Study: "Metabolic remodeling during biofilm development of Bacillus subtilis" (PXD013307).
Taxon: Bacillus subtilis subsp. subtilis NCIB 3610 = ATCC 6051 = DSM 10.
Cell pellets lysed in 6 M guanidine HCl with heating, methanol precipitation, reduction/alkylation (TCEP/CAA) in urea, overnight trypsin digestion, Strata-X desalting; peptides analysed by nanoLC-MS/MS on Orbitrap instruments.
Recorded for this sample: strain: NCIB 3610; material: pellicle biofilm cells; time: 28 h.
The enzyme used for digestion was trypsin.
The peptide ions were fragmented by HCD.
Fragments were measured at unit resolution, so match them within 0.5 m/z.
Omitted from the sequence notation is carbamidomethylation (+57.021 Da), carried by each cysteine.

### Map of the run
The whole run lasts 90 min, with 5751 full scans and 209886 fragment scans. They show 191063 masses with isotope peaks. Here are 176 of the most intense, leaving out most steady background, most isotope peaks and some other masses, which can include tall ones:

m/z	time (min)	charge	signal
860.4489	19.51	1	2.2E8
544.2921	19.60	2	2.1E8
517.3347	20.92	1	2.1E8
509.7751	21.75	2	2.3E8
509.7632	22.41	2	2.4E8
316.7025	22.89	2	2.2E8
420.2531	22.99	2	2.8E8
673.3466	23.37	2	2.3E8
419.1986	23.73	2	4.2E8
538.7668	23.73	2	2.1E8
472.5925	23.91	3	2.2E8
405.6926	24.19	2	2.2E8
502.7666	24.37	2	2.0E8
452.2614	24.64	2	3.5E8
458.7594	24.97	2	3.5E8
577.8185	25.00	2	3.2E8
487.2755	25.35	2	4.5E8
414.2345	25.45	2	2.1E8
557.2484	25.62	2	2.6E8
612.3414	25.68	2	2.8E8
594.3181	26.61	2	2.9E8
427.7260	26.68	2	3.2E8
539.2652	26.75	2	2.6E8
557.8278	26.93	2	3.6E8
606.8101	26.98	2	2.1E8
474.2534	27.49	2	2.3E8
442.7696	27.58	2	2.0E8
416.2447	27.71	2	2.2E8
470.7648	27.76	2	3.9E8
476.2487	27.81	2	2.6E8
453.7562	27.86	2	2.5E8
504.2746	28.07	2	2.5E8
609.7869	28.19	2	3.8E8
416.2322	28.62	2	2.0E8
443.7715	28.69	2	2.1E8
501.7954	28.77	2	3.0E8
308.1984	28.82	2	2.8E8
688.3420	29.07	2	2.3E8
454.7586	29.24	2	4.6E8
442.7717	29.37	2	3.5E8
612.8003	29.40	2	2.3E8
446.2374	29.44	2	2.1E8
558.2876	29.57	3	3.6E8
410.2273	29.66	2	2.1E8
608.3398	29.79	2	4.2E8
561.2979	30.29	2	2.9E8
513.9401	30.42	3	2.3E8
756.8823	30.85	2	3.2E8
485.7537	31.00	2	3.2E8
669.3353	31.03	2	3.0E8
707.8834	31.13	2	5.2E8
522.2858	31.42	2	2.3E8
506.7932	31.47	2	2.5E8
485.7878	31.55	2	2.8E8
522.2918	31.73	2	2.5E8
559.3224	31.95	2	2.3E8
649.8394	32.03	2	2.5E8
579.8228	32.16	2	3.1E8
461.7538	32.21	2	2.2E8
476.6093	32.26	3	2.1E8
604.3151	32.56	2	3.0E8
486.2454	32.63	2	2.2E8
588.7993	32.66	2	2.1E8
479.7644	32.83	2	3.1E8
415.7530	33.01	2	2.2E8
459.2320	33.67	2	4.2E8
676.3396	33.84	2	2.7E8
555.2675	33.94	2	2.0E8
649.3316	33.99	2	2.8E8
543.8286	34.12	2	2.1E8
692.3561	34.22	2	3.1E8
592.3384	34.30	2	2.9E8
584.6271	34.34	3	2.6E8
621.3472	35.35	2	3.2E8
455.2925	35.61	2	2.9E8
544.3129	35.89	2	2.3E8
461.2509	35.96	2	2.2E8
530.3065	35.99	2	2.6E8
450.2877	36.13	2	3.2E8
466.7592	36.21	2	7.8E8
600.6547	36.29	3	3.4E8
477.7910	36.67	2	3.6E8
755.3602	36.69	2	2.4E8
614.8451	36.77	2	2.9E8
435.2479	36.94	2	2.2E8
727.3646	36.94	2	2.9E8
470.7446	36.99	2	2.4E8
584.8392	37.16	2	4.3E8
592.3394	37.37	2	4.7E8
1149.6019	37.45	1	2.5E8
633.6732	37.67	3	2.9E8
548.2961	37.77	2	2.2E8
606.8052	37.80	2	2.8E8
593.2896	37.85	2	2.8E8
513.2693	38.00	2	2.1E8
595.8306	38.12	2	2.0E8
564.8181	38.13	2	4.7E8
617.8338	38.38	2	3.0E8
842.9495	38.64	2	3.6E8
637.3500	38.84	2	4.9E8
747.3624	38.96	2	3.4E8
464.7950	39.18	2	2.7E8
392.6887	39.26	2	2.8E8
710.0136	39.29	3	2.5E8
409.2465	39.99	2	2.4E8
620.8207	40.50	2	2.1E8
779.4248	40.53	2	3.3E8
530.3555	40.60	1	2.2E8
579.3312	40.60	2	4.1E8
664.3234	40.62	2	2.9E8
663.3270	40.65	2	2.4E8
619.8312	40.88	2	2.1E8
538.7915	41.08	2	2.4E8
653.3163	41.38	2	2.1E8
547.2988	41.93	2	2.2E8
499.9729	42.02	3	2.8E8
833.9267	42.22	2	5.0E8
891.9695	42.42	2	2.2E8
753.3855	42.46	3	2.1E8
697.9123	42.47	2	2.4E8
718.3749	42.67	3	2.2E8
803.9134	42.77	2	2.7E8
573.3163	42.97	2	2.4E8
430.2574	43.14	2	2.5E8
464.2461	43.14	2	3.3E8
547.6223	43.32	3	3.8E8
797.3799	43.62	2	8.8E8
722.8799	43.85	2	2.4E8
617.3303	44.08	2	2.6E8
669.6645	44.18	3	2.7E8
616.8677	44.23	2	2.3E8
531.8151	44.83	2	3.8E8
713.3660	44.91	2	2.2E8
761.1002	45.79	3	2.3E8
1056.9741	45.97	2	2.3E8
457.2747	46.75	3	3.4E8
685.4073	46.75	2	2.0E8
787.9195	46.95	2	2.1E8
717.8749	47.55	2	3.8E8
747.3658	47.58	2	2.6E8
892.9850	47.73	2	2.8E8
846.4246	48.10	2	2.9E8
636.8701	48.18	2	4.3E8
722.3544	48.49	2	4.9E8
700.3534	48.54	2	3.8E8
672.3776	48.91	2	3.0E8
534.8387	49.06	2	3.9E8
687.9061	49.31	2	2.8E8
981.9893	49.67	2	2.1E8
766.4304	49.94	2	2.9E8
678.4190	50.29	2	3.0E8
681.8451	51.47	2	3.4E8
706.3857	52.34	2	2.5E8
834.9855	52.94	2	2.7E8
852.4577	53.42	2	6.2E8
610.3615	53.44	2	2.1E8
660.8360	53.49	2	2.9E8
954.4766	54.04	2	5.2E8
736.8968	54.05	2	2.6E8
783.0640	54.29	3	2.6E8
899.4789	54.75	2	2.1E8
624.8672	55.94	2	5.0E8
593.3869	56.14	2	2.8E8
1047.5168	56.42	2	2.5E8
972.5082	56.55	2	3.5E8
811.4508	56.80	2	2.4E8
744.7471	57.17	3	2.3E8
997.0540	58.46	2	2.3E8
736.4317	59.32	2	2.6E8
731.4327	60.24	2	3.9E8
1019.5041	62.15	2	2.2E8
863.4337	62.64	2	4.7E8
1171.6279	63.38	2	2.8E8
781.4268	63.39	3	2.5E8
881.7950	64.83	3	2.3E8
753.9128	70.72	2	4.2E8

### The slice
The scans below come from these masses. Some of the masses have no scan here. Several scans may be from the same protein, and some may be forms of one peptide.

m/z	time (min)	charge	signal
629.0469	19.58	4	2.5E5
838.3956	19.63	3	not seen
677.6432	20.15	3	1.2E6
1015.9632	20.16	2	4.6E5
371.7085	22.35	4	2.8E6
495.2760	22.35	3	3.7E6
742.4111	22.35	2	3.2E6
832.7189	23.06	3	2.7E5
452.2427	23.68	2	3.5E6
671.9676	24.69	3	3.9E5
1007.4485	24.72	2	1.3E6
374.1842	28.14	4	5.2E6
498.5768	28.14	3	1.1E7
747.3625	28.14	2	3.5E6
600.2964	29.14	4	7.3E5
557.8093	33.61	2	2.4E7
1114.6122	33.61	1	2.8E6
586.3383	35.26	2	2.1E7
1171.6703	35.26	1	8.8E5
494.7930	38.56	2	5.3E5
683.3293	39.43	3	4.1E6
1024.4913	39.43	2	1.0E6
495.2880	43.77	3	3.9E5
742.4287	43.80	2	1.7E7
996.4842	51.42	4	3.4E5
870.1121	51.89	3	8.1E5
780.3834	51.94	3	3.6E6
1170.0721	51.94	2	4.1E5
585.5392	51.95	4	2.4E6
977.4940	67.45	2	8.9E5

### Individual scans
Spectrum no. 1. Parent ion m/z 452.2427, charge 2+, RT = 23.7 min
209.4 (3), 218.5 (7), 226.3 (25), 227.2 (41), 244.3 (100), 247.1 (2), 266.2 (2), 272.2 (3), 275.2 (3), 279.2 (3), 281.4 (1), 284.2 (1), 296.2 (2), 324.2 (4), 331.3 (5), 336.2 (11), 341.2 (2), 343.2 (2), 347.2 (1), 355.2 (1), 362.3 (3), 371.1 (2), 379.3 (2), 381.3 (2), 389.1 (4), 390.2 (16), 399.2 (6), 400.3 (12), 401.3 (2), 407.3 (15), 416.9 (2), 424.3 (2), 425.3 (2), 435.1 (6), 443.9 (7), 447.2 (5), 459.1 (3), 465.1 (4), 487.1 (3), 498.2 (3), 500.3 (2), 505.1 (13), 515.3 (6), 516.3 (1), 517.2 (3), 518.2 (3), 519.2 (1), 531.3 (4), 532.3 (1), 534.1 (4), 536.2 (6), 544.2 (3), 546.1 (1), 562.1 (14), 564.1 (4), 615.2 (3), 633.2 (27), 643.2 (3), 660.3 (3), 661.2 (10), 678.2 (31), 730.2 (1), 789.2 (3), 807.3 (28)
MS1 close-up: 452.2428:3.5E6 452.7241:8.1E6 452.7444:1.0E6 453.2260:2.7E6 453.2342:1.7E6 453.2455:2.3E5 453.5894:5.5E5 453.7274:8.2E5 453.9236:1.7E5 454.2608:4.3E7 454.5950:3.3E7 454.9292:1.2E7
Candidate: ENESLLAK [95%]
Ion assignments: b(2)-18 (226.3), b(2)-17 (227.2), b(2) (244.3), y(3) (331.3)

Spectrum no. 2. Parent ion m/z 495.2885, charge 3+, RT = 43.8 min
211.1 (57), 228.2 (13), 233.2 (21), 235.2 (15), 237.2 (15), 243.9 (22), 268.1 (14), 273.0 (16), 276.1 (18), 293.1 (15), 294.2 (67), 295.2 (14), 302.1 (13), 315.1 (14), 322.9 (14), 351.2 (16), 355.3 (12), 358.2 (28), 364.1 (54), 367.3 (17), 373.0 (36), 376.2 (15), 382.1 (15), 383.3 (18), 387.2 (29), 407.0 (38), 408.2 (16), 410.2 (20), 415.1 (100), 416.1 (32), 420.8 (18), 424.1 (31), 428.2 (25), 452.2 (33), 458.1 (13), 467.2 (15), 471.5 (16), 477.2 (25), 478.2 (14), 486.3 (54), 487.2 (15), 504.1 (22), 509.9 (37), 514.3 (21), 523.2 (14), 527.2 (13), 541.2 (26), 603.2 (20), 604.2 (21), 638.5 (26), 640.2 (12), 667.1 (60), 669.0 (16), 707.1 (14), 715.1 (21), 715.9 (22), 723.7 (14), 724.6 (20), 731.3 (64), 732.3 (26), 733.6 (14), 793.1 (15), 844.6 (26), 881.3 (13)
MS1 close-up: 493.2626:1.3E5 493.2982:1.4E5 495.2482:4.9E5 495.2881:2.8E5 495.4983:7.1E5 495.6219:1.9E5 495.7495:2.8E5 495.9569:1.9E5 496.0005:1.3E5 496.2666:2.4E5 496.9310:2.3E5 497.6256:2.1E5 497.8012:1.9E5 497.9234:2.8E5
Candidate: LGSAVIVLGAVQNDK [99%]
Ion assignments: y(5)^2 (302.1), y(3) (376.2), b(5)-18 (410.2), b(5) (428.2), y(4) (504.1), b(6) (541.2), y(5) (603.2), b(7) (640.2), y(7) (731.3), y(7) M+1 (732.3)

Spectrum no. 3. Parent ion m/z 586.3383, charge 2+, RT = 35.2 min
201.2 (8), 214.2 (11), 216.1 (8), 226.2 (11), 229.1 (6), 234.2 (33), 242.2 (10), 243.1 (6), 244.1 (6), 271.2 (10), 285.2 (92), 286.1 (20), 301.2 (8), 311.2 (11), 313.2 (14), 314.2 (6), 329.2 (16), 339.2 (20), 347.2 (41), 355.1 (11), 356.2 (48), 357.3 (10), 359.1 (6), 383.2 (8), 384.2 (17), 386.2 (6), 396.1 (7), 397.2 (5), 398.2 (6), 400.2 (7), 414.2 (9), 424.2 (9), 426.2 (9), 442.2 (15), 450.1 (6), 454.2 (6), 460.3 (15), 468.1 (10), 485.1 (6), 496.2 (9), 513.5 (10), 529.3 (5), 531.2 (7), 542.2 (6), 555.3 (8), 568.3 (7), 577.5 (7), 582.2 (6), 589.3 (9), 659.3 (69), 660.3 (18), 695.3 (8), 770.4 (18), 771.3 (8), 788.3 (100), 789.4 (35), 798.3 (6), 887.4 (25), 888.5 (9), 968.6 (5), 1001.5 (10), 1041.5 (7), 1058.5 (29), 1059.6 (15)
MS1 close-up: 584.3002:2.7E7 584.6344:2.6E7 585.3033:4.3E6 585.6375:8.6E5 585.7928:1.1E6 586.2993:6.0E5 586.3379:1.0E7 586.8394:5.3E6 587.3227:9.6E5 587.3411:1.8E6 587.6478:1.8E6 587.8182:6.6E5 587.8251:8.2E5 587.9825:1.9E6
Candidate: LGNVEAGAILSK [99%]
Ion assignments: y(2)-18 (216.1), y(2) (234.2), b(3) (285.2), y(3)-18 (329.2), y(3) (347.2), a(4) (356.2), b(4) (384.2), y(4)-18 (442.2), y(4) (460.3), a(5) (485.1), b(5)-17 (496.2), b(5) or y(5)-18 (513.5), y(5) (531.2), precursor-18^2 (577.5), y(7) (659.3), y(7) M+1 (660.3), b(8)-17 (695.3), y(8)-18 (770.4), y(8) (788.3), y(8) M+1 (789.4), y(9) (887.4), y(9) M+1 (888.5), y(10) (1001.5), y(11)-17 (1041.5), y(11) (1058.5), y(11) M+1 (1059.6)

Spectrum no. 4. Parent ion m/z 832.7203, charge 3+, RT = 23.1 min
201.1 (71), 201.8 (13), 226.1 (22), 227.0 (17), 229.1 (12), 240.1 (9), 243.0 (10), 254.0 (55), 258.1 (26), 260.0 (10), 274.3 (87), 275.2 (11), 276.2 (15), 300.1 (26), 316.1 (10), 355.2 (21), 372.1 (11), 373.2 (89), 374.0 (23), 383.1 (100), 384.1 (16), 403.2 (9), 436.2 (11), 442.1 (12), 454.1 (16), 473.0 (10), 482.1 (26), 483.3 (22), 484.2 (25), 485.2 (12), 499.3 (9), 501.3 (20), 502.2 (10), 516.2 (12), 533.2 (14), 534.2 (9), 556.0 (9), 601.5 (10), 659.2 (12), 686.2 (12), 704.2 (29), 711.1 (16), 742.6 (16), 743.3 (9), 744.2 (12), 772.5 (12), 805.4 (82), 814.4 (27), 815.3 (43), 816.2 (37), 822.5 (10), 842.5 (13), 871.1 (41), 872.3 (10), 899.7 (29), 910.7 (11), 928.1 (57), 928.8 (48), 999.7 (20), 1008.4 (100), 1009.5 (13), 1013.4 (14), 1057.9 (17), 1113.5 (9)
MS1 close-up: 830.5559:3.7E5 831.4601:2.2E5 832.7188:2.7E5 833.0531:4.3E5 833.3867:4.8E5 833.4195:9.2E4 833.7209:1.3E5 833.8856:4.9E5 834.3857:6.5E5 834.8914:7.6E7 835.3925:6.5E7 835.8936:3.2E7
Candidate: [Gln->pyro-Glu]-QAAEVCGGGGGGRPDMAQAGGKQPEK [99%]
Ion assignments: a(3) (226.1), b(3) (254.0), y(2)-18 (258.1), y(2) (276.2), y(7)^2 (372.1), y(3) (373.2), y(3) M+1 (374.0), b(4) (383.1), b(4) M+1 (384.1), b(5) (482.1), y(4)-17 (484.2), y(4) (501.3), y(6) (686.2), y(8) (814.4), y(17)^2 (842.5), y(18)^2 (871.1), y(19)^2 (899.7), y(20)^2 (928.1), y(21)^2 (1008.4), y(10) (1013.4), y(22)^2 (1057.9)

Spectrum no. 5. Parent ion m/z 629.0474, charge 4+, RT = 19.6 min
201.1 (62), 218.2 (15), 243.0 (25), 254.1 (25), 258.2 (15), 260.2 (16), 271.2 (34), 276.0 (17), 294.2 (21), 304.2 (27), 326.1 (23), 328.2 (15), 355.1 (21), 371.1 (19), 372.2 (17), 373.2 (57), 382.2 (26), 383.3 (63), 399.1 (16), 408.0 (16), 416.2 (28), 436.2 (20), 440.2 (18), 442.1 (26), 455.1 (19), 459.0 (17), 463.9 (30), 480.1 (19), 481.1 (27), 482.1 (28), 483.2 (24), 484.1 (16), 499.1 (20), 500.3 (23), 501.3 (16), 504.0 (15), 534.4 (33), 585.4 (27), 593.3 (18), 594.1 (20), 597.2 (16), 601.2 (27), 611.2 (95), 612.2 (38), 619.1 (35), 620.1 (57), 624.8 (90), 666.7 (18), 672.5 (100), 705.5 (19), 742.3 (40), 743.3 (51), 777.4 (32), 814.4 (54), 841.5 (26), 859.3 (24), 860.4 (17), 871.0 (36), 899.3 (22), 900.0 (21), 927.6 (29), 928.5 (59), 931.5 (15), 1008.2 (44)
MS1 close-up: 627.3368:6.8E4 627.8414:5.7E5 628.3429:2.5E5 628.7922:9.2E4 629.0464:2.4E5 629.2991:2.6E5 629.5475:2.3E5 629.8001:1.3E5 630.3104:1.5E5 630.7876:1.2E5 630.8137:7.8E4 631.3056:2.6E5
Relative to scan 4, the neutral mass is about 17.02 Da heavier. The peaks in common include that scan's y(2), y(3), y(8), y(18)^2, y(19)^2 and y(21)^2. Shifted by that mass: that scan's b(3) to 271.2.
Candidate: QAAEVCGGGGGGRPDMAQAGGKQPEK [90%]
Ion assignments: a(3) (243.0), b(3)-17 (254.1), y(2)-18 (258.2), b(3) (271.2), y(2) (276.0), y(3)-18 (355.1), y(3) (373.2), b(4)-18 (382.2), b(5)-18 (481.1), b(5)-17 (482.1), y(20)^3 or b(14)-18^2 (619.1), precursor-18^4 (624.8), y(21)^3 (672.5), y(22)^3 (705.5), y(7) (743.3), y(8) (814.4), b(18)-18^2 (841.5), y(18)^2 (871.0), y(19)^2 (899.3), y(21)^2 (1008.2)

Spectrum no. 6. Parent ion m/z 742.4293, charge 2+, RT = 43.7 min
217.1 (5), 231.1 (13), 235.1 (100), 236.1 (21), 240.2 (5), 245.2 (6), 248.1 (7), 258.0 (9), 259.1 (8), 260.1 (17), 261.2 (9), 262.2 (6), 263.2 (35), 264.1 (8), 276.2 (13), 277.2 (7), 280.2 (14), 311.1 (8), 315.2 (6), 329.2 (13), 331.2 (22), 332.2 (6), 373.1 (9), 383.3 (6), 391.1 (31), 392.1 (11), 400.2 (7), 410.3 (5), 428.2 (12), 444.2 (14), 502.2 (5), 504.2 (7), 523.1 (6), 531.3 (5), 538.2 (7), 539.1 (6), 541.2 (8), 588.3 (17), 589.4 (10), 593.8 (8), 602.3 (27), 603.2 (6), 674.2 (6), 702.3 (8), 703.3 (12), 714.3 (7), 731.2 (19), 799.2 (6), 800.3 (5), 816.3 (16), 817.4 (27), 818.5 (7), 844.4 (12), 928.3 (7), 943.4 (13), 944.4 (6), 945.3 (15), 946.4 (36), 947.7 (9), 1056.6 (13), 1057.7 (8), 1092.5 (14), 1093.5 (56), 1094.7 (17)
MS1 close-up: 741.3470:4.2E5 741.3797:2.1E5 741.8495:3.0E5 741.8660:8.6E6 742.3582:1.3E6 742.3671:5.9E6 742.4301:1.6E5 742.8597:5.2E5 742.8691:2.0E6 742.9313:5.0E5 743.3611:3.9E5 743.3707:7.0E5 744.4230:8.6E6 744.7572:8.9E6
Same neutral mass as scan 2, in a different charge state and at about the same time. Recurring here: scan 2's b(5), b(6), y(4) and y(7).
Candidate: LGSAVIVLGAVQNDK [90%]
Ion assignments: b(3)-18 (240.2), y(2)-17 (245.2), b(3) (258.0), b(4)-18 (311.1), b(4) (329.2), a(5) (400.2), b(5)-18 (410.3), b(5) (428.2), y(4) (504.2), b(6)-18 (523.1), b(6) (541.2), y(6) (674.2), y(7)-17 (714.3), y(7) (731.2), y(8) (844.4), y(9) (943.4), y(9) M+1 (944.4), y(10) (1056.6), y(10) M+1 (1057.7)

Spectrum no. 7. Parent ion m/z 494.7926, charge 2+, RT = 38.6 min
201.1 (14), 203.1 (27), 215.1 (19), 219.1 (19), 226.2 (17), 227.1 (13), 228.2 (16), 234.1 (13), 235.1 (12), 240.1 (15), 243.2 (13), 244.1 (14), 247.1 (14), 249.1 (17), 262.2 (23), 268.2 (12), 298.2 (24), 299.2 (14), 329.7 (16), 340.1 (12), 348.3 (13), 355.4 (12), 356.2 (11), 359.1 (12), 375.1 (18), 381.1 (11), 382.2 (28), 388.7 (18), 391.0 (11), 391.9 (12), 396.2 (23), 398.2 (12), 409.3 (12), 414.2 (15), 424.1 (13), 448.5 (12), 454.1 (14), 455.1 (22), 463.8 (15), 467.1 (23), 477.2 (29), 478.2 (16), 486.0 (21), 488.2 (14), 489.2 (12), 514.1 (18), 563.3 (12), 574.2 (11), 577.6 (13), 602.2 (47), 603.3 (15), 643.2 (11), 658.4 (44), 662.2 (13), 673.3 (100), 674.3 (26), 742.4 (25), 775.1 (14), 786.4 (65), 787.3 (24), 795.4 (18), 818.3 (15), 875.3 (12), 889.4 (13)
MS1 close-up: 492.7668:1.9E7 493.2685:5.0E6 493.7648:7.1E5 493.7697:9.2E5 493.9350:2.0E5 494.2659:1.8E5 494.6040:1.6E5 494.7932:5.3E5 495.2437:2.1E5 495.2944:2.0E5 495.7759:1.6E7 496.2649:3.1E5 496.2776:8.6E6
Candidate: TTIANLISR [95%]
Ion assignments: b(2) (203.1), y(2) (262.2), y(3) (375.1), precursor-18^2 (486.0), y(4) (488.2), y(5) (602.2), y(5) M+1 (603.3), y(6) (673.3), y(6) M+1 (674.3), y(7) (786.4), y(7) M+1 (787.3)

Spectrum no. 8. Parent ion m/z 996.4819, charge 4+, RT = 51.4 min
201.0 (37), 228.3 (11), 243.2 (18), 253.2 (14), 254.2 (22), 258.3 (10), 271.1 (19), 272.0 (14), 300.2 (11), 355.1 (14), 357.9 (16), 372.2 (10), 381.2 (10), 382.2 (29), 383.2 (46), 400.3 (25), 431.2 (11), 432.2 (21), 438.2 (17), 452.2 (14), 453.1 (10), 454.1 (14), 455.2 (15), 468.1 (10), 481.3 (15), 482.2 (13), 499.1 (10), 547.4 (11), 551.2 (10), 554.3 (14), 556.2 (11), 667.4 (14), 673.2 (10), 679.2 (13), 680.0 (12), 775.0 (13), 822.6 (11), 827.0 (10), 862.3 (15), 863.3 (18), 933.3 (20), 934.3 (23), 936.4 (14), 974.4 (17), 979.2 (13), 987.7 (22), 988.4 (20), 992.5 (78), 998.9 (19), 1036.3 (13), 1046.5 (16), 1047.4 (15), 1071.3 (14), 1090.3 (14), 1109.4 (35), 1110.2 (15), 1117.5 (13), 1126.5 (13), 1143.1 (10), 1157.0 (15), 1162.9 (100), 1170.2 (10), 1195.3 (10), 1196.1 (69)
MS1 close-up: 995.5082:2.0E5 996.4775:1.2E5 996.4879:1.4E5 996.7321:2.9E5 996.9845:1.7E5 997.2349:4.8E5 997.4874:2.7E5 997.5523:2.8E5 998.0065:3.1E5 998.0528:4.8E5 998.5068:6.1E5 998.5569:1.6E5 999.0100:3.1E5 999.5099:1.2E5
Candidate: QAAEVCGGGGGGRPDMAQAGGKQPEKLEEALASVEDWVK [90%]
Ion assignments: b(4)^2 (201.0), a(3) (243.2), b(3) (271.1), b(4)-17 (383.2), b(4) (400.3), y(3) (432.2), b(5) (499.1), y(7) (862.3), y(8) (933.3), y(9) (1046.5), y(33)^3 (1109.4), y(10) (1117.5), y(21)^2 (1143.1)

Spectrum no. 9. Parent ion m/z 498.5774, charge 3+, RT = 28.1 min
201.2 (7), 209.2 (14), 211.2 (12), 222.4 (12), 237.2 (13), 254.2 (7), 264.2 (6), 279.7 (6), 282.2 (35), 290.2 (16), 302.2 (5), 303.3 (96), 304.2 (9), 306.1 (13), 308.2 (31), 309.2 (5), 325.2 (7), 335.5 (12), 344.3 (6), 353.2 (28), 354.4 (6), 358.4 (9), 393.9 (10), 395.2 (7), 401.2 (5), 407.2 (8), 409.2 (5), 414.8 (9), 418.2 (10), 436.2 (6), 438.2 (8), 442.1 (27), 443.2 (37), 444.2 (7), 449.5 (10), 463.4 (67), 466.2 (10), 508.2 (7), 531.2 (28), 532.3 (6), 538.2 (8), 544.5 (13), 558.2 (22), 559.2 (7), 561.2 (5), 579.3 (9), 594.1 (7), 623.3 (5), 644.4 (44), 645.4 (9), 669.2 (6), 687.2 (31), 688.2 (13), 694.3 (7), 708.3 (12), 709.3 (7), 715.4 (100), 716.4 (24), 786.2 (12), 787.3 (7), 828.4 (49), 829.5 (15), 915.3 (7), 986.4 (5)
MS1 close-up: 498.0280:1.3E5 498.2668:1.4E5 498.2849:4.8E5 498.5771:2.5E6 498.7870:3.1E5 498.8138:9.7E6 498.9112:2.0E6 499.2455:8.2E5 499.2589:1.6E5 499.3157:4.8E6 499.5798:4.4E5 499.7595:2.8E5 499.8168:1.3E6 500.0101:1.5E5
Candidate: GLHVTAEVEDHMR [99%]
Ion assignments: y(4)^2 (279.7), b(6)^2 or b(3)-18 (290.2), y(2) (306.1), b(3) (308.2), y(6)^2 (393.9), b(8)-18^2 (395.2), b(4) (407.2), y(11)^3 (442.1), y(3) (443.2), y(3) M+1 (444.2), b(5) (508.2), y(9)^2 (544.5), y(4) (558.2), y(4) M+1 (559.2), b(6)-18 (561.2), b(6) (579.3), y(5)-18 (669.2), y(5) (687.2), y(5) M+1 (688.2), b(7) (708.3), y(6) (786.2), y(6) M+1 (787.3), y(7) (915.3), y(8) (986.4)

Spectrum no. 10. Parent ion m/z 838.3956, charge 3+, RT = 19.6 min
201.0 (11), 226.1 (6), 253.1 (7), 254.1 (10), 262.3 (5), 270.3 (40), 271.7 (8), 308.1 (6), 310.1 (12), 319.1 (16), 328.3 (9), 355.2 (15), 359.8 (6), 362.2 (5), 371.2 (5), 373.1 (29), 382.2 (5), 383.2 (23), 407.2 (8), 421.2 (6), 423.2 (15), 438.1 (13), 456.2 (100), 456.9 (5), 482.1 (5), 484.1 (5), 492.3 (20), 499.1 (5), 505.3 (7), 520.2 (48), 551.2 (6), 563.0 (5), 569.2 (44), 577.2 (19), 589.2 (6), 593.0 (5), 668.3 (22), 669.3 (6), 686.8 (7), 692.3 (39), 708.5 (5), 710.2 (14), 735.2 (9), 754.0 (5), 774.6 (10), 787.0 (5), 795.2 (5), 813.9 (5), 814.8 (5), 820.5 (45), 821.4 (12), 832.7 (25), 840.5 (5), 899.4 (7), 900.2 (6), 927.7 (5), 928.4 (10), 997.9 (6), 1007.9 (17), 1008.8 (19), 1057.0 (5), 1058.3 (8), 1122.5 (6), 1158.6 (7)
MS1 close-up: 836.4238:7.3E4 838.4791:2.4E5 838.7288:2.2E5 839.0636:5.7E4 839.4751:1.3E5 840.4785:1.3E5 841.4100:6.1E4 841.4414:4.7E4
Same neutral mass as scan 5, at another charge and at about the same time. The peaks in common include that scan's y(3), y(19)^2 and y(21)^2.
Candidate: QAAEVCGGGGGGRPDMAQAGGKQPEK [90%]
Ion assignments: b(3)-18 (253.1), b(3)-17 (254.1), y(3)-18 (355.2), y(3) (373.1), b(4)-18 (382.2), b(4)-17 (383.2), y(6)-18 (668.3), y(16)^2 (813.9), precursor-18^3 (832.7), y(19)^2 (899.4), y(20)^2 (928.4), y(21)^2 (1007.9)

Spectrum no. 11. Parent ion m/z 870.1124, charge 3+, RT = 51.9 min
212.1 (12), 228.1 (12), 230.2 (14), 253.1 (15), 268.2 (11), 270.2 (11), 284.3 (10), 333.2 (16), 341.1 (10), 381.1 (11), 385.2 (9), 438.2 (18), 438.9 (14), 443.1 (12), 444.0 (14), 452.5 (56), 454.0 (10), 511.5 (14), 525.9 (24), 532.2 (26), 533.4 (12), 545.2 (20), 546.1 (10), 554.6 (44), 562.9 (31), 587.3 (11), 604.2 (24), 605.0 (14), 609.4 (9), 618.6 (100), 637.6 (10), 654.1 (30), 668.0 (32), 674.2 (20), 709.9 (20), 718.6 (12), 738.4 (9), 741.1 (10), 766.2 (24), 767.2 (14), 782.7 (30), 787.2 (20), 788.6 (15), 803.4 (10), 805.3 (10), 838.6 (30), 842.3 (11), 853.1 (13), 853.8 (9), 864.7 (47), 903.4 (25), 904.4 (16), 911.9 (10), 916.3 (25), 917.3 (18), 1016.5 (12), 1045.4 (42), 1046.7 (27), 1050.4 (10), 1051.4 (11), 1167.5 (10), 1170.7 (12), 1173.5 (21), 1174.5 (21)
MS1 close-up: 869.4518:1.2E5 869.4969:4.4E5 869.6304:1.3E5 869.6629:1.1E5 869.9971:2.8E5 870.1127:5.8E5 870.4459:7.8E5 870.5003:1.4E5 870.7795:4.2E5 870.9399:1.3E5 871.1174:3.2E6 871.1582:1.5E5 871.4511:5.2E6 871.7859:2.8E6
Candidate: LRFDFSHFGQVTKEELEQIER [99%]
Ion assignments: b(2) (270.2), b(8)^2 (525.9), b(4) (532.2), y(4) (545.2), b(9)^2 (554.6), y(9)^2 (587.3), b(10)^2 (618.6), b(11)^2 (668.0), y(5) (674.2), b(12)^2 (718.6), y(6) (787.2), y(14)^2 (853.8), b(7) (903.4), b(7) M+1 (904.4), y(7) (916.3), y(7) M+1 (917.3), y(8) (1045.4), b(8) (1050.4), y(9) (1173.5)

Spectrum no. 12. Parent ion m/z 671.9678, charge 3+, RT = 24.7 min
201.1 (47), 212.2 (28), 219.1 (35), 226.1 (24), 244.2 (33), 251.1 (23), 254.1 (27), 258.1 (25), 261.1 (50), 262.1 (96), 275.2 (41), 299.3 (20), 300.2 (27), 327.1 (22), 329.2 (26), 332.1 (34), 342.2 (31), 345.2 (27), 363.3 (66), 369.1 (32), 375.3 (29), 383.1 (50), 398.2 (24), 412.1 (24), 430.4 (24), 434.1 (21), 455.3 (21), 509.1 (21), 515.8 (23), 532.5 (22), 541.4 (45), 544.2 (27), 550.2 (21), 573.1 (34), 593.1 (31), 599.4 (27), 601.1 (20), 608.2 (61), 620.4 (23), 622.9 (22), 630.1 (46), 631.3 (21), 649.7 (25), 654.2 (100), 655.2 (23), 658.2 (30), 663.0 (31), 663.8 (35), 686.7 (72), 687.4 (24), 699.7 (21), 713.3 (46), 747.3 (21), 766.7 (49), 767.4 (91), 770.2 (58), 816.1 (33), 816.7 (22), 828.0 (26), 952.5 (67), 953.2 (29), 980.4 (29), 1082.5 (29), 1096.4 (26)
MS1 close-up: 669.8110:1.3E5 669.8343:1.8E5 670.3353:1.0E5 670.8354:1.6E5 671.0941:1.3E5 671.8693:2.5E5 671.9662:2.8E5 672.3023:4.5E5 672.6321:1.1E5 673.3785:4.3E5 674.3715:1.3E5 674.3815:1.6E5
Compared with scan 4, this peptide measures about 482.26 Da lighter. Shared peaks include scan 4's b(3) and b(4). Shifted by that mass, divided by the ion's charge: scan 4's y(8) to 332.1 (y(4) here), y(17)^2 to 601.1 (y(13)^2 here), y(18)^2 to 630.1 (y(14)^2 here), y(19)^2 to 658.2 (y(15)^2 here), y(20)^2 to 686.7 (y(16)^2 here).
Candidate: [Gln->pyro-Glu]-QAAEVCGGGGGGRPDMAQAGGK [99%]
Ion assignments: a(3) (226.1), b(3) (254.1), y(3) (261.1), y(4) (332.1), y(11)^3 (363.3), b(4) (383.1), b(11)-18^2 (455.3), y(10)^2 (515.8), y(11)^2 (544.2), y(12)^2 (573.1), y(13)^2 (601.1), y(14)^2 (630.1), y(15)^2 (658.2), y(16)^2 (686.7), y(17)^2 (766.7), y(18)^2 (816.1)

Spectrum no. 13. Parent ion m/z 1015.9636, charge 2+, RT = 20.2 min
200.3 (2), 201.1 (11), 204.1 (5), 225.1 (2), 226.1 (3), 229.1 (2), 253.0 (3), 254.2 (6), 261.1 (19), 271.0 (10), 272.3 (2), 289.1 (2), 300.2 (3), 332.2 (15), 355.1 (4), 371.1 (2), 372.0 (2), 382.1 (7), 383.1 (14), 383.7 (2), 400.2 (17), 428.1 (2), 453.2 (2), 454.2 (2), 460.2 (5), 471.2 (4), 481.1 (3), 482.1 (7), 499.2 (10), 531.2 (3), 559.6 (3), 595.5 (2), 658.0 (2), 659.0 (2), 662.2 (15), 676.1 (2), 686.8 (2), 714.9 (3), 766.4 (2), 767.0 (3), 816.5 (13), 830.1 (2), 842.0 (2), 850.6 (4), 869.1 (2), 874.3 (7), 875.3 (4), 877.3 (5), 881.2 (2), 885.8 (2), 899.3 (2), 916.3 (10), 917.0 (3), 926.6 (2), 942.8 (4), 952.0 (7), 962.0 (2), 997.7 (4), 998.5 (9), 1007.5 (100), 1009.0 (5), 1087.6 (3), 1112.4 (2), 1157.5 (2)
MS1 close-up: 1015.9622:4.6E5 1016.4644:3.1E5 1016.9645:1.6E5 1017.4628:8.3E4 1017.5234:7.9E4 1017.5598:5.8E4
Compared with scan 12, this peptide measures about 17.03 Da heavier. Recurring here: that scan's y(3), y(4) and y(18)^2. Moved by the same mass: scan 12's b(3) to 271.0, b(4) to 400.2.
Candidate: QAAEVCGGGGGGRPDMAQAGGK [99%]
Ion assignments: y(2) (204.1), b(3)-18 (253.0), b(3)-17 (254.2), y(3) (261.1), b(3) (271.0), y(4) (332.2), b(4)-18 (382.1), b(4)-17 (383.1), b(4) (400.2), y(5) (460.2), a(5) (471.2), b(5) (499.2), y(6) (531.2), y(7) (662.2), y(18)^2 (816.5), y(9) (874.3), y(9) M+1 (875.3), y(20)^2 or a(11) (916.3), y(21)^2 (952.0), y(11) (1087.6), b(13) (1157.5)

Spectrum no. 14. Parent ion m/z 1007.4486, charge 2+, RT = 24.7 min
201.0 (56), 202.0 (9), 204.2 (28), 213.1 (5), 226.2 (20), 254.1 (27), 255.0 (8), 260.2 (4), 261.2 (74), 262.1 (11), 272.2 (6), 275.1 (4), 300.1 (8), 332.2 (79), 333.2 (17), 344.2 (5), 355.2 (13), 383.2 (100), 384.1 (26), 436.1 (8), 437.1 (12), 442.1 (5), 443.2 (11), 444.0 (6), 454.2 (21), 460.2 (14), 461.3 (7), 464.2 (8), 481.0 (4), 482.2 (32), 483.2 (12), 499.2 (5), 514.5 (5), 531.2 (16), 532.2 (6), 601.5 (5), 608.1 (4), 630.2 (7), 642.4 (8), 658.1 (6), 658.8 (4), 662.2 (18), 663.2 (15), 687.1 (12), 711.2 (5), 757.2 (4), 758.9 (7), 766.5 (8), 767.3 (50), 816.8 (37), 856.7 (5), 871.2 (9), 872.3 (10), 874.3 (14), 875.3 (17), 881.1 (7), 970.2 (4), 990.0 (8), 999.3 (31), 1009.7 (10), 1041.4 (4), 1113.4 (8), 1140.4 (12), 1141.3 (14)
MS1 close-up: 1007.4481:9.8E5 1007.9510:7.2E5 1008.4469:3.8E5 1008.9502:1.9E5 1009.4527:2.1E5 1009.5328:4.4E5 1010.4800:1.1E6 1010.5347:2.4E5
The same neutral mass as scan 12, at another charge and at about the same time. Shared peaks include scan 12's b(3), b(4), y(3), y(4), y(13)^2 and y(16)^2.
Candidate: [Gln->pyro-Glu]-QAAEVCGGGGGGRPDMAQAGGK [99%]
Ion assignments: y(2) (204.2), a(3) (226.2), b(3) (254.1), y(3) (261.2), y(4) (332.2), a(4) (355.2), b(4) (383.2), b(4) M+1 (384.1), y(5)-18 (442.1), y(5)-17 (443.2), a(5) (454.2), y(5) (460.2), b(5)-18 (464.2), b(5) (482.2), b(5) M+1 (483.2), y(6) (531.2), y(6) M+1 (532.2), y(13)^2 (601.5), b(6) (642.4), y(7) (662.2), y(16)^2 (687.1), y(17)^2 (767.3), y(18)^2 (816.8), y(9) (874.3), precursor-17^2 (999.3), b(13) (1140.4)

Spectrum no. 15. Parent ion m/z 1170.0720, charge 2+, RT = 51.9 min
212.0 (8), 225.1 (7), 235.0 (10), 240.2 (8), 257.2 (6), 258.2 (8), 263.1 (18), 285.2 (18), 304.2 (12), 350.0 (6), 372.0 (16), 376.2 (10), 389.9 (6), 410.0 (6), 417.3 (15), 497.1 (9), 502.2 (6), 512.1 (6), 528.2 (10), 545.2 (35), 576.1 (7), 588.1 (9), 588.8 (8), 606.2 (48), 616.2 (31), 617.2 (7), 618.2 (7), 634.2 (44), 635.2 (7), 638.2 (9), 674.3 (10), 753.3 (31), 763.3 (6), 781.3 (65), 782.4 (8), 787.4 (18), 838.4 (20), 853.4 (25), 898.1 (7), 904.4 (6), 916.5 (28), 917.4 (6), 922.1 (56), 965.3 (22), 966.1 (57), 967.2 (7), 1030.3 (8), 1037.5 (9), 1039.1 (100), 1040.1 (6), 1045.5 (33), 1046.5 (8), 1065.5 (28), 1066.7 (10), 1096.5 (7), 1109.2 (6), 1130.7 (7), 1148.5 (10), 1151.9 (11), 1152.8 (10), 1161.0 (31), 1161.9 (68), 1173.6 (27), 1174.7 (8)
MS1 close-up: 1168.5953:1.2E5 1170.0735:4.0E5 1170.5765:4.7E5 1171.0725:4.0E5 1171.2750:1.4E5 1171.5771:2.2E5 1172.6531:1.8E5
Relative to scan 11, this peptide measures about 269.19 Da lighter. Recurring here: scan 11's y(4), y(5), y(6), y(7), y(8), y(9) and y(14)^2. Shifted by that mass: that scan's b(4) to 263.1 (b(2) here), b(7) to 634.2 (b(5) here), b(8) to 781.3 (b(6) here).
Candidate: FDFSHFGQVTKEELEQIER [99%]
Ion assignments: a(2) (235.0), b(2) (263.1), y(2) (304.2), b(3) (410.0), y(3) (417.3), b(4) (497.1), y(4)-17 (528.2), y(4) (545.2), a(5) (606.2), b(5)-18 (616.2), b(5) (634.2), b(5) M+1 (635.2), y(5) (674.3), a(6) (753.3), b(6)-18 (763.3), b(6) (781.3), b(6) M+1 (782.4), y(6) (787.4), b(7) (838.4), y(14)^2 (853.4), y(7) (916.5), y(7) M+1 (917.4), y(15)^2 (922.1), a(9) (1037.5), y(17)^2 (1039.1), y(8) (1045.5), y(8) M+1 (1046.5), b(9) (1065.5), y(18)^2 (1096.5), b(10)-18 (1148.5), precursor-18^2 (1161.0), precursor-17^2 (1161.9), y(9) (1173.6), y(9) M+1 (1174.7)

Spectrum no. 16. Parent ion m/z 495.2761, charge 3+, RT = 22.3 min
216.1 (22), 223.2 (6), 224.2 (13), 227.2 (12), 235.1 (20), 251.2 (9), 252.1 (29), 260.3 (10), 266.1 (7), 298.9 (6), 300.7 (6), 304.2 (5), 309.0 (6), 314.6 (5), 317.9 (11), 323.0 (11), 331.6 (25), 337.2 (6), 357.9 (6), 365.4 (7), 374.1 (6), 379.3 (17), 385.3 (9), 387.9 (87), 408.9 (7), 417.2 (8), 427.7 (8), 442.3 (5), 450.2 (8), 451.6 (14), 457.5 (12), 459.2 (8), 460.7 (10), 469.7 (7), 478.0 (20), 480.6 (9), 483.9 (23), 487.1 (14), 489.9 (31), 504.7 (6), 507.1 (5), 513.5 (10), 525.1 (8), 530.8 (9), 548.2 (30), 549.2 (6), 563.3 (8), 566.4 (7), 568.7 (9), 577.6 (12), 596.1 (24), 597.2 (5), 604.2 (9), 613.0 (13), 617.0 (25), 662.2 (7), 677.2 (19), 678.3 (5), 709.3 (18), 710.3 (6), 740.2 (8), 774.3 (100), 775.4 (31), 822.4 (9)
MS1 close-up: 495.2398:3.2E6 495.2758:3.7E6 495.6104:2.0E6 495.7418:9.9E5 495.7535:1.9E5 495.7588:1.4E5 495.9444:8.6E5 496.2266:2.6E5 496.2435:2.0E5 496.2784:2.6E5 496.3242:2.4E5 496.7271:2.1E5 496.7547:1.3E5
Candidate: NHTATHLLHQALK [99%]
Ion assignments: a(2) (224.2), b(2)-17 (235.1), b(2) (252.1), y(2) (260.3), b(6)^2 (331.6), b(7)^2 (387.9), y(4)-17 (442.3), y(12)^3 (457.5), y(4) (459.2), y(8)^2 (480.6), b(5)-18 (507.1), b(9)^2 (513.5), b(5) (525.1), y(9)^2 (530.8), y(10)^2 (566.4), b(10)^2 (577.6), b(11)^2 (613.0), y(11)^2 (617.0), b(6) (662.2), y(6) (709.3), y(6) M+1 (710.3), y(7) (822.4)

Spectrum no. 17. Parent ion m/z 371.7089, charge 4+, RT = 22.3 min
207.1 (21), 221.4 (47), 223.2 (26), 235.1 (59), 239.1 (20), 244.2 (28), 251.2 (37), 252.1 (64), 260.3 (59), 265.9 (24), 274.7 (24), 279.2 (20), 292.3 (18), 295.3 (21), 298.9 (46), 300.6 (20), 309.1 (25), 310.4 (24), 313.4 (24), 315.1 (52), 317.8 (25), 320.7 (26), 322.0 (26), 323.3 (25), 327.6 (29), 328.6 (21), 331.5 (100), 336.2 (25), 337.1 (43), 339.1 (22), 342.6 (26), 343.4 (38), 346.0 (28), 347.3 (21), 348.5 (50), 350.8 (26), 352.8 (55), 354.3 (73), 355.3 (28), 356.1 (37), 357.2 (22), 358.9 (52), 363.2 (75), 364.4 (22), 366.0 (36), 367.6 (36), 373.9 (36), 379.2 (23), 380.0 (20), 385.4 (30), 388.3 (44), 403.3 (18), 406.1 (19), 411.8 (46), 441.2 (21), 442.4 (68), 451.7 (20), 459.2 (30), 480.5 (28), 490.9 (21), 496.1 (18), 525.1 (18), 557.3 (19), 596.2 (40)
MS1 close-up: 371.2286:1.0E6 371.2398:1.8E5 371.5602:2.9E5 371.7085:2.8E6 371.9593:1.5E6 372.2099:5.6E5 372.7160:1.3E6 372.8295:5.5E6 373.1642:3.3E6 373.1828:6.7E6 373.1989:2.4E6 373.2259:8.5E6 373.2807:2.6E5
Same neutral mass as scan 16, at another charge and at about the same time. Recurring here: that scan's b(2), b(5), b(7)^2, y(2), y(4) and y(8)^2.
Candidate: NHTATHLLHQALK [99%]
Ion assignments: b(2) (252.1), y(2) (260.3), b(7)^2 (388.3), y(7)^2 or y(11)^3 (411.8), y(4) (459.2), y(8)^2 (480.5), b(5) (525.1), y(5) (596.2)

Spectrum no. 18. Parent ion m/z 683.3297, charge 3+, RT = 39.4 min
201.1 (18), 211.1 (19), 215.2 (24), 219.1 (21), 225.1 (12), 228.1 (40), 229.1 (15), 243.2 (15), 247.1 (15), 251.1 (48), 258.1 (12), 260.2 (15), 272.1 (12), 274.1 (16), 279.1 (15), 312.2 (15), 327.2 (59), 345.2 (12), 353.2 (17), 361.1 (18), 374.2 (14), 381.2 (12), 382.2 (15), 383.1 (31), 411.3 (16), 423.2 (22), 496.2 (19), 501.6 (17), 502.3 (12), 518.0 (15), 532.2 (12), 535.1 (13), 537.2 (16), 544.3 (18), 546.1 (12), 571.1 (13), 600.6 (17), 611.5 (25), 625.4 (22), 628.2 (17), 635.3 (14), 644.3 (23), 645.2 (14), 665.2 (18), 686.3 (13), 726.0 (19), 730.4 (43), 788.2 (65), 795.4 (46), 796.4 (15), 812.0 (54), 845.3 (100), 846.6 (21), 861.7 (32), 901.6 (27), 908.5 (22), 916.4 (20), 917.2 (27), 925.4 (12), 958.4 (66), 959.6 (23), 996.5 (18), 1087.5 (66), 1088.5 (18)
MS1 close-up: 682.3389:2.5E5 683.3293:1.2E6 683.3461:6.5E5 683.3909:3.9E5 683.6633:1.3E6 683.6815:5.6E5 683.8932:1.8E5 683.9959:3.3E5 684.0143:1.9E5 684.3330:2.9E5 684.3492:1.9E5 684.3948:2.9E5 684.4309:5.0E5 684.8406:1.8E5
Candidate: VVQVGDYSLELCGGCHVR [99%]
Ion assignments: y(2) (274.1), b(3) (327.2), y(3) (411.3), y(7)^2 (423.2), y(9)^2 (544.3), b(10)^2 (546.1), y(4) (571.1), y(5) (628.2), y(11)^2 (644.3), y(12)^2 (726.0), b(14)-18^2 (730.4), y(14)^2 (812.0), y(7) (845.3), y(15)^2 (861.7), y(16)^2 (925.4), y(8) (958.4), y(9) (1087.5), y(9) M+1 (1088.5)

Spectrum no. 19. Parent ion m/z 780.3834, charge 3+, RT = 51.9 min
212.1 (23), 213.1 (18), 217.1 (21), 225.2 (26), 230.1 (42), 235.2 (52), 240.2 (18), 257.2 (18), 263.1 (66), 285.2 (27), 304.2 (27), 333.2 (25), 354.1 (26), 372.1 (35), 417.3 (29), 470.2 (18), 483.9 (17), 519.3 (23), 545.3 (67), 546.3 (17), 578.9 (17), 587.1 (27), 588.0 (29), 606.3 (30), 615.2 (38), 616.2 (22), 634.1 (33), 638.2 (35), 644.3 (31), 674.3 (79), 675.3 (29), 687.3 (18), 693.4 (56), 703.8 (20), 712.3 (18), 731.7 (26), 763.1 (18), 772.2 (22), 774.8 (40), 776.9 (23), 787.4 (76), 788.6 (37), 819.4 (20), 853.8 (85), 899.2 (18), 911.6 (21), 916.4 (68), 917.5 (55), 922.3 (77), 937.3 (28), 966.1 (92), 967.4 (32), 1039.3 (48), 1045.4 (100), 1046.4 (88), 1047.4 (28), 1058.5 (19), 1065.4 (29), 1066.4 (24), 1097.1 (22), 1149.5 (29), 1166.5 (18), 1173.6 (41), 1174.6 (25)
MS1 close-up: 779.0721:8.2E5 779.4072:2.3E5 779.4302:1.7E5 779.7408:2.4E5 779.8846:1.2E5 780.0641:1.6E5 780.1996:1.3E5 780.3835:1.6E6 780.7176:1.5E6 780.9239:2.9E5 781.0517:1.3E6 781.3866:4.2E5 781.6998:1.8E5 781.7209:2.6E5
The same neutral mass as scan 15, at another charge and at about the same time. Shared peaks include that scan's y(5), y(6), y(7), y(8), y(9), y(14)^2, y(15)^2 and y(17)^2.
Candidate: FDFSHFGQVTKEELEQIER [99%]
Ion assignments: b(2) (263.1), y(2) (304.2), y(3) (417.3), b(8)^2 (483.9), y(4) (545.3), y(4) M+1 (546.3), y(9)^2 (587.1), y(15)^3 (615.2), b(5) (634.1), y(5) (674.3), y(5) M+1 (675.3), y(11)^2 (687.3), b(12)^2 (712.3), b(13)^2 (776.9), y(6) (787.4), y(14)^2 (853.8), y(7) (916.4), y(15)^2 (922.3), y(17)^2 (1039.3), y(8) (1045.4), b(9) (1065.4), b(9) M+1 (1066.4), b(10)-17 (1149.5), b(10) (1166.5), y(9) (1173.6), y(9) M+1 (1174.6)

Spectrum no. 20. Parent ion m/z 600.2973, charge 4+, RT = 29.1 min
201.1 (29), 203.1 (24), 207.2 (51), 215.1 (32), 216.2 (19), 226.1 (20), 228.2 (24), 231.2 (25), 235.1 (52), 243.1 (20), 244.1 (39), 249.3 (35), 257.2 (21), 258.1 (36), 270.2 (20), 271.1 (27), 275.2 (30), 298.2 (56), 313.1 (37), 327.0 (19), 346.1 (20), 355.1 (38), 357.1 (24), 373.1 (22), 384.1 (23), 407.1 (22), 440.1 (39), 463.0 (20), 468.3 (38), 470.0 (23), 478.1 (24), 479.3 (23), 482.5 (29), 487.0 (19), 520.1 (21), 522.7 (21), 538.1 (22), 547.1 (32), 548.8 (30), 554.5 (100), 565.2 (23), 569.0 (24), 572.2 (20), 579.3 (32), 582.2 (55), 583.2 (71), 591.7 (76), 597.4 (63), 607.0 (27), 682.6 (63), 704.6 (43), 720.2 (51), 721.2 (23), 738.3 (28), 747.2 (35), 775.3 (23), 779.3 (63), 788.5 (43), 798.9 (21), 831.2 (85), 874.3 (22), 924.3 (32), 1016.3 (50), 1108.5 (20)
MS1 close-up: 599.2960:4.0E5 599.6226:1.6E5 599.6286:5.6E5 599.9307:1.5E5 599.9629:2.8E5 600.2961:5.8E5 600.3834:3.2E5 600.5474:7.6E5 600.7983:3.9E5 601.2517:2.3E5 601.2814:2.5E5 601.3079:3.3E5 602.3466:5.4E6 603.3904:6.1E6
Candidate: no confident match

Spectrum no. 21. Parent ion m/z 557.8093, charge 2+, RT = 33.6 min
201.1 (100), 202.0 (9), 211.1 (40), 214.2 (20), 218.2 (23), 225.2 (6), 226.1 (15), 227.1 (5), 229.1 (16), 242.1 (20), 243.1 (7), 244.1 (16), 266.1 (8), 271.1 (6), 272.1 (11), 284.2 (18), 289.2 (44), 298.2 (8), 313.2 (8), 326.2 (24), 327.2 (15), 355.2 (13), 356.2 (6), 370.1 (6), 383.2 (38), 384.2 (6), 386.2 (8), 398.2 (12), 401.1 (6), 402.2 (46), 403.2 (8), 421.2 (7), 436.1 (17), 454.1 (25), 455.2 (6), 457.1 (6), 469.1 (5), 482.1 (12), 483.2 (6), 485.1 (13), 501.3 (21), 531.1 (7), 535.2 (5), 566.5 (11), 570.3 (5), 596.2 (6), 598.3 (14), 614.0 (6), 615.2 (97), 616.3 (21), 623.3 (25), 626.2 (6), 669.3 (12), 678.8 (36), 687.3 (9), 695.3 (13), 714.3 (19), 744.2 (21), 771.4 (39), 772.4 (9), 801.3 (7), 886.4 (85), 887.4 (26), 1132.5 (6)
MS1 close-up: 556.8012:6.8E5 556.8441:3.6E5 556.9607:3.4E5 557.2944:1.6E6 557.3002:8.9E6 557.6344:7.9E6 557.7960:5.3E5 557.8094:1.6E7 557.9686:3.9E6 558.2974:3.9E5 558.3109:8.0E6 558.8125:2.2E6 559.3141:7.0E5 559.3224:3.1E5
Candidate: EVDGVNVLAAK [99%]
Ion assignments: a(2) (201.1), b(2)-18 (211.1), y(2) (218.2), b(2) (229.1), y(3)-18 (271.1), y(3)-17 (272.1), y(3) (289.2), b(3)-18 (326.2), b(4)-18 (383.2), y(8)^2 (386.2), b(4) (401.1), y(4) (402.2), y(4) M+1 (403.2), b(5)-18 (482.1), y(5) (501.3), b(6)-18 (596.2), y(6)-17 (598.3), y(6) (615.2), y(6) M+1 (616.3), b(7)-18 (695.3), y(7) (714.3), y(8) (771.4), y(8) M+1 (772.4), y(9) (886.4), y(9) M+1 (887.4)

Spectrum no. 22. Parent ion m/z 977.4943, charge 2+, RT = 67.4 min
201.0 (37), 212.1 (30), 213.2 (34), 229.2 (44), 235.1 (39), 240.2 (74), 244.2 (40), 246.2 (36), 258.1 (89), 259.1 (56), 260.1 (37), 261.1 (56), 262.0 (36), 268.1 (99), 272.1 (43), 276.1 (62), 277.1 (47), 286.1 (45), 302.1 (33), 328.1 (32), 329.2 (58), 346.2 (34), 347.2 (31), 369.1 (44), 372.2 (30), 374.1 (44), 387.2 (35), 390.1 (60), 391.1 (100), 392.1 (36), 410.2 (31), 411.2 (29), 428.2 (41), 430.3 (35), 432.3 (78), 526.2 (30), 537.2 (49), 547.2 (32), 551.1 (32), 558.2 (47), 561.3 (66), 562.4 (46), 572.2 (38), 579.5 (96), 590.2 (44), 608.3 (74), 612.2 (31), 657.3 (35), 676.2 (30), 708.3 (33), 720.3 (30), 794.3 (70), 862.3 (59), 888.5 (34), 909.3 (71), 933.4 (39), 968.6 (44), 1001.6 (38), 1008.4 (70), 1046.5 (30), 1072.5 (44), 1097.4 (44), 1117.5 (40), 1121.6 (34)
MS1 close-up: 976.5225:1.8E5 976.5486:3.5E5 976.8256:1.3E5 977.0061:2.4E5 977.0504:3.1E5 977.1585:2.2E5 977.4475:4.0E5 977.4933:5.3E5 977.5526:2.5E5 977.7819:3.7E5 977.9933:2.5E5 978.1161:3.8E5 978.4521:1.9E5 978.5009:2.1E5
Against scan 8, this peptide measures about 2028.92 Da lighter. Recurring here: that scan's y(3), y(7), y(8), y(9) and y(10).
Candidate: [Gln->pyro-Glu]-QPEKLEEALASVEDWVK [99%]
Ion assignments: y(2) (246.2), y(3) (432.3), y(4) (547.2), b(5)-18 (561.3), b(5) (579.5), y(5) (676.2), b(6) (708.3), y(7) (862.3), y(8) (933.4), precursor-18^2 (968.6), y(9) (1046.5), y(10) (1117.5)

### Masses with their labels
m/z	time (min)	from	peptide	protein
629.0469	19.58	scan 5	QAAEVCGGGGGGRPDMAQAGGKQPEK	alaS
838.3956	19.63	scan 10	QAAEVCGGGGGGRPDMAQAGGKQPEK	alaS
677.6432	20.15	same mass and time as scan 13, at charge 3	QAAEVCGGGGGGRPDMAQAGGK	alaS
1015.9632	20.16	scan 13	QAAEVCGGGGGGRPDMAQAGGK	alaS
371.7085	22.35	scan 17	NHTATHLLHQALK	alaS
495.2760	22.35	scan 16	NHTATHLLHQALK	alaS
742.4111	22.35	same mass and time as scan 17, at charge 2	NHTATHLLHQALK	alaS
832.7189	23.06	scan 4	[Gln->pyro-Glu]-QAAEVCGGGGGGRPDMAQAGGKQPEK	alaS
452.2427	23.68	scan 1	ENESLLAK	alaS
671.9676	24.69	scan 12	[Gln->pyro-Glu]-QAAEVCGGGGGGRPDMAQAGGK	alaS
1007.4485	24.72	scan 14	[Gln->pyro-Glu]-QAAEVCGGGGGGRPDMAQAGGK	alaS
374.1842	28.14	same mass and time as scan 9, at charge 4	GLHVTAEVEDHMR	alaS
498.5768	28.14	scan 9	GLHVTAEVEDHMR	alaS
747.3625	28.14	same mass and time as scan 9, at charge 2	GLHVTAEVEDHMR	alaS
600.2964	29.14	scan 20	unassigned	-
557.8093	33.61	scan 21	EVDGVNVLAAK	alaS
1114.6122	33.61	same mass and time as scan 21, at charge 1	EVDGVNVLAAK	alaS
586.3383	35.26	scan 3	LGNVEAGAILSK	alaS
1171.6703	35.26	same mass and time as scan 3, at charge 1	LGNVEAGAILSK	alaS
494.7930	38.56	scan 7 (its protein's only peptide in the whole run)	TTIANLISR	yknV (rests on one peptide)
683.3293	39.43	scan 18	VVQVGDYSLELCGGCHVR	alaS
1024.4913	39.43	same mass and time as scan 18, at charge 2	VVQVGDYSLELCGGCHVR	alaS
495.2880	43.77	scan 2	LGSAVIVLGAVQNDK	alaS
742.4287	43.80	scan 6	LGSAVIVLGAVQNDK	alaS
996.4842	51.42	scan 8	QAAEVCGGGGGGRPDMAQAGGKQPEKLEEALASVEDWVK	alaS
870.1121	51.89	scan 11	LRFDFSHFGQVTKEELEQIER	alaS
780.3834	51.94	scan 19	FDFSHFGQVTKEELEQIER	alaS
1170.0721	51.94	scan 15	FDFSHFGQVTKEELEQIER	alaS
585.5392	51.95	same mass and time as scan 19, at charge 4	FDFSHFGQVTKEELEQIER	alaS
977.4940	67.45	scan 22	[Gln->pyro-Glu]-QPEKLEEALASVEDWVK	alaS

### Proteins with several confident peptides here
- Scans 1, 2, 3, 4, 5, 6, 8, 9, 10, 11, 12, 13, 14, 15, 16, 17, 18, 19, 21 and 22: 13 peptides of Alanine--tRNA ligase (alaS, O34526). These scans cover residues 547-559, 565-577, 596-616, 657-674, 747-766, 769-779, 799-813 and 837-875 of its 878 residues.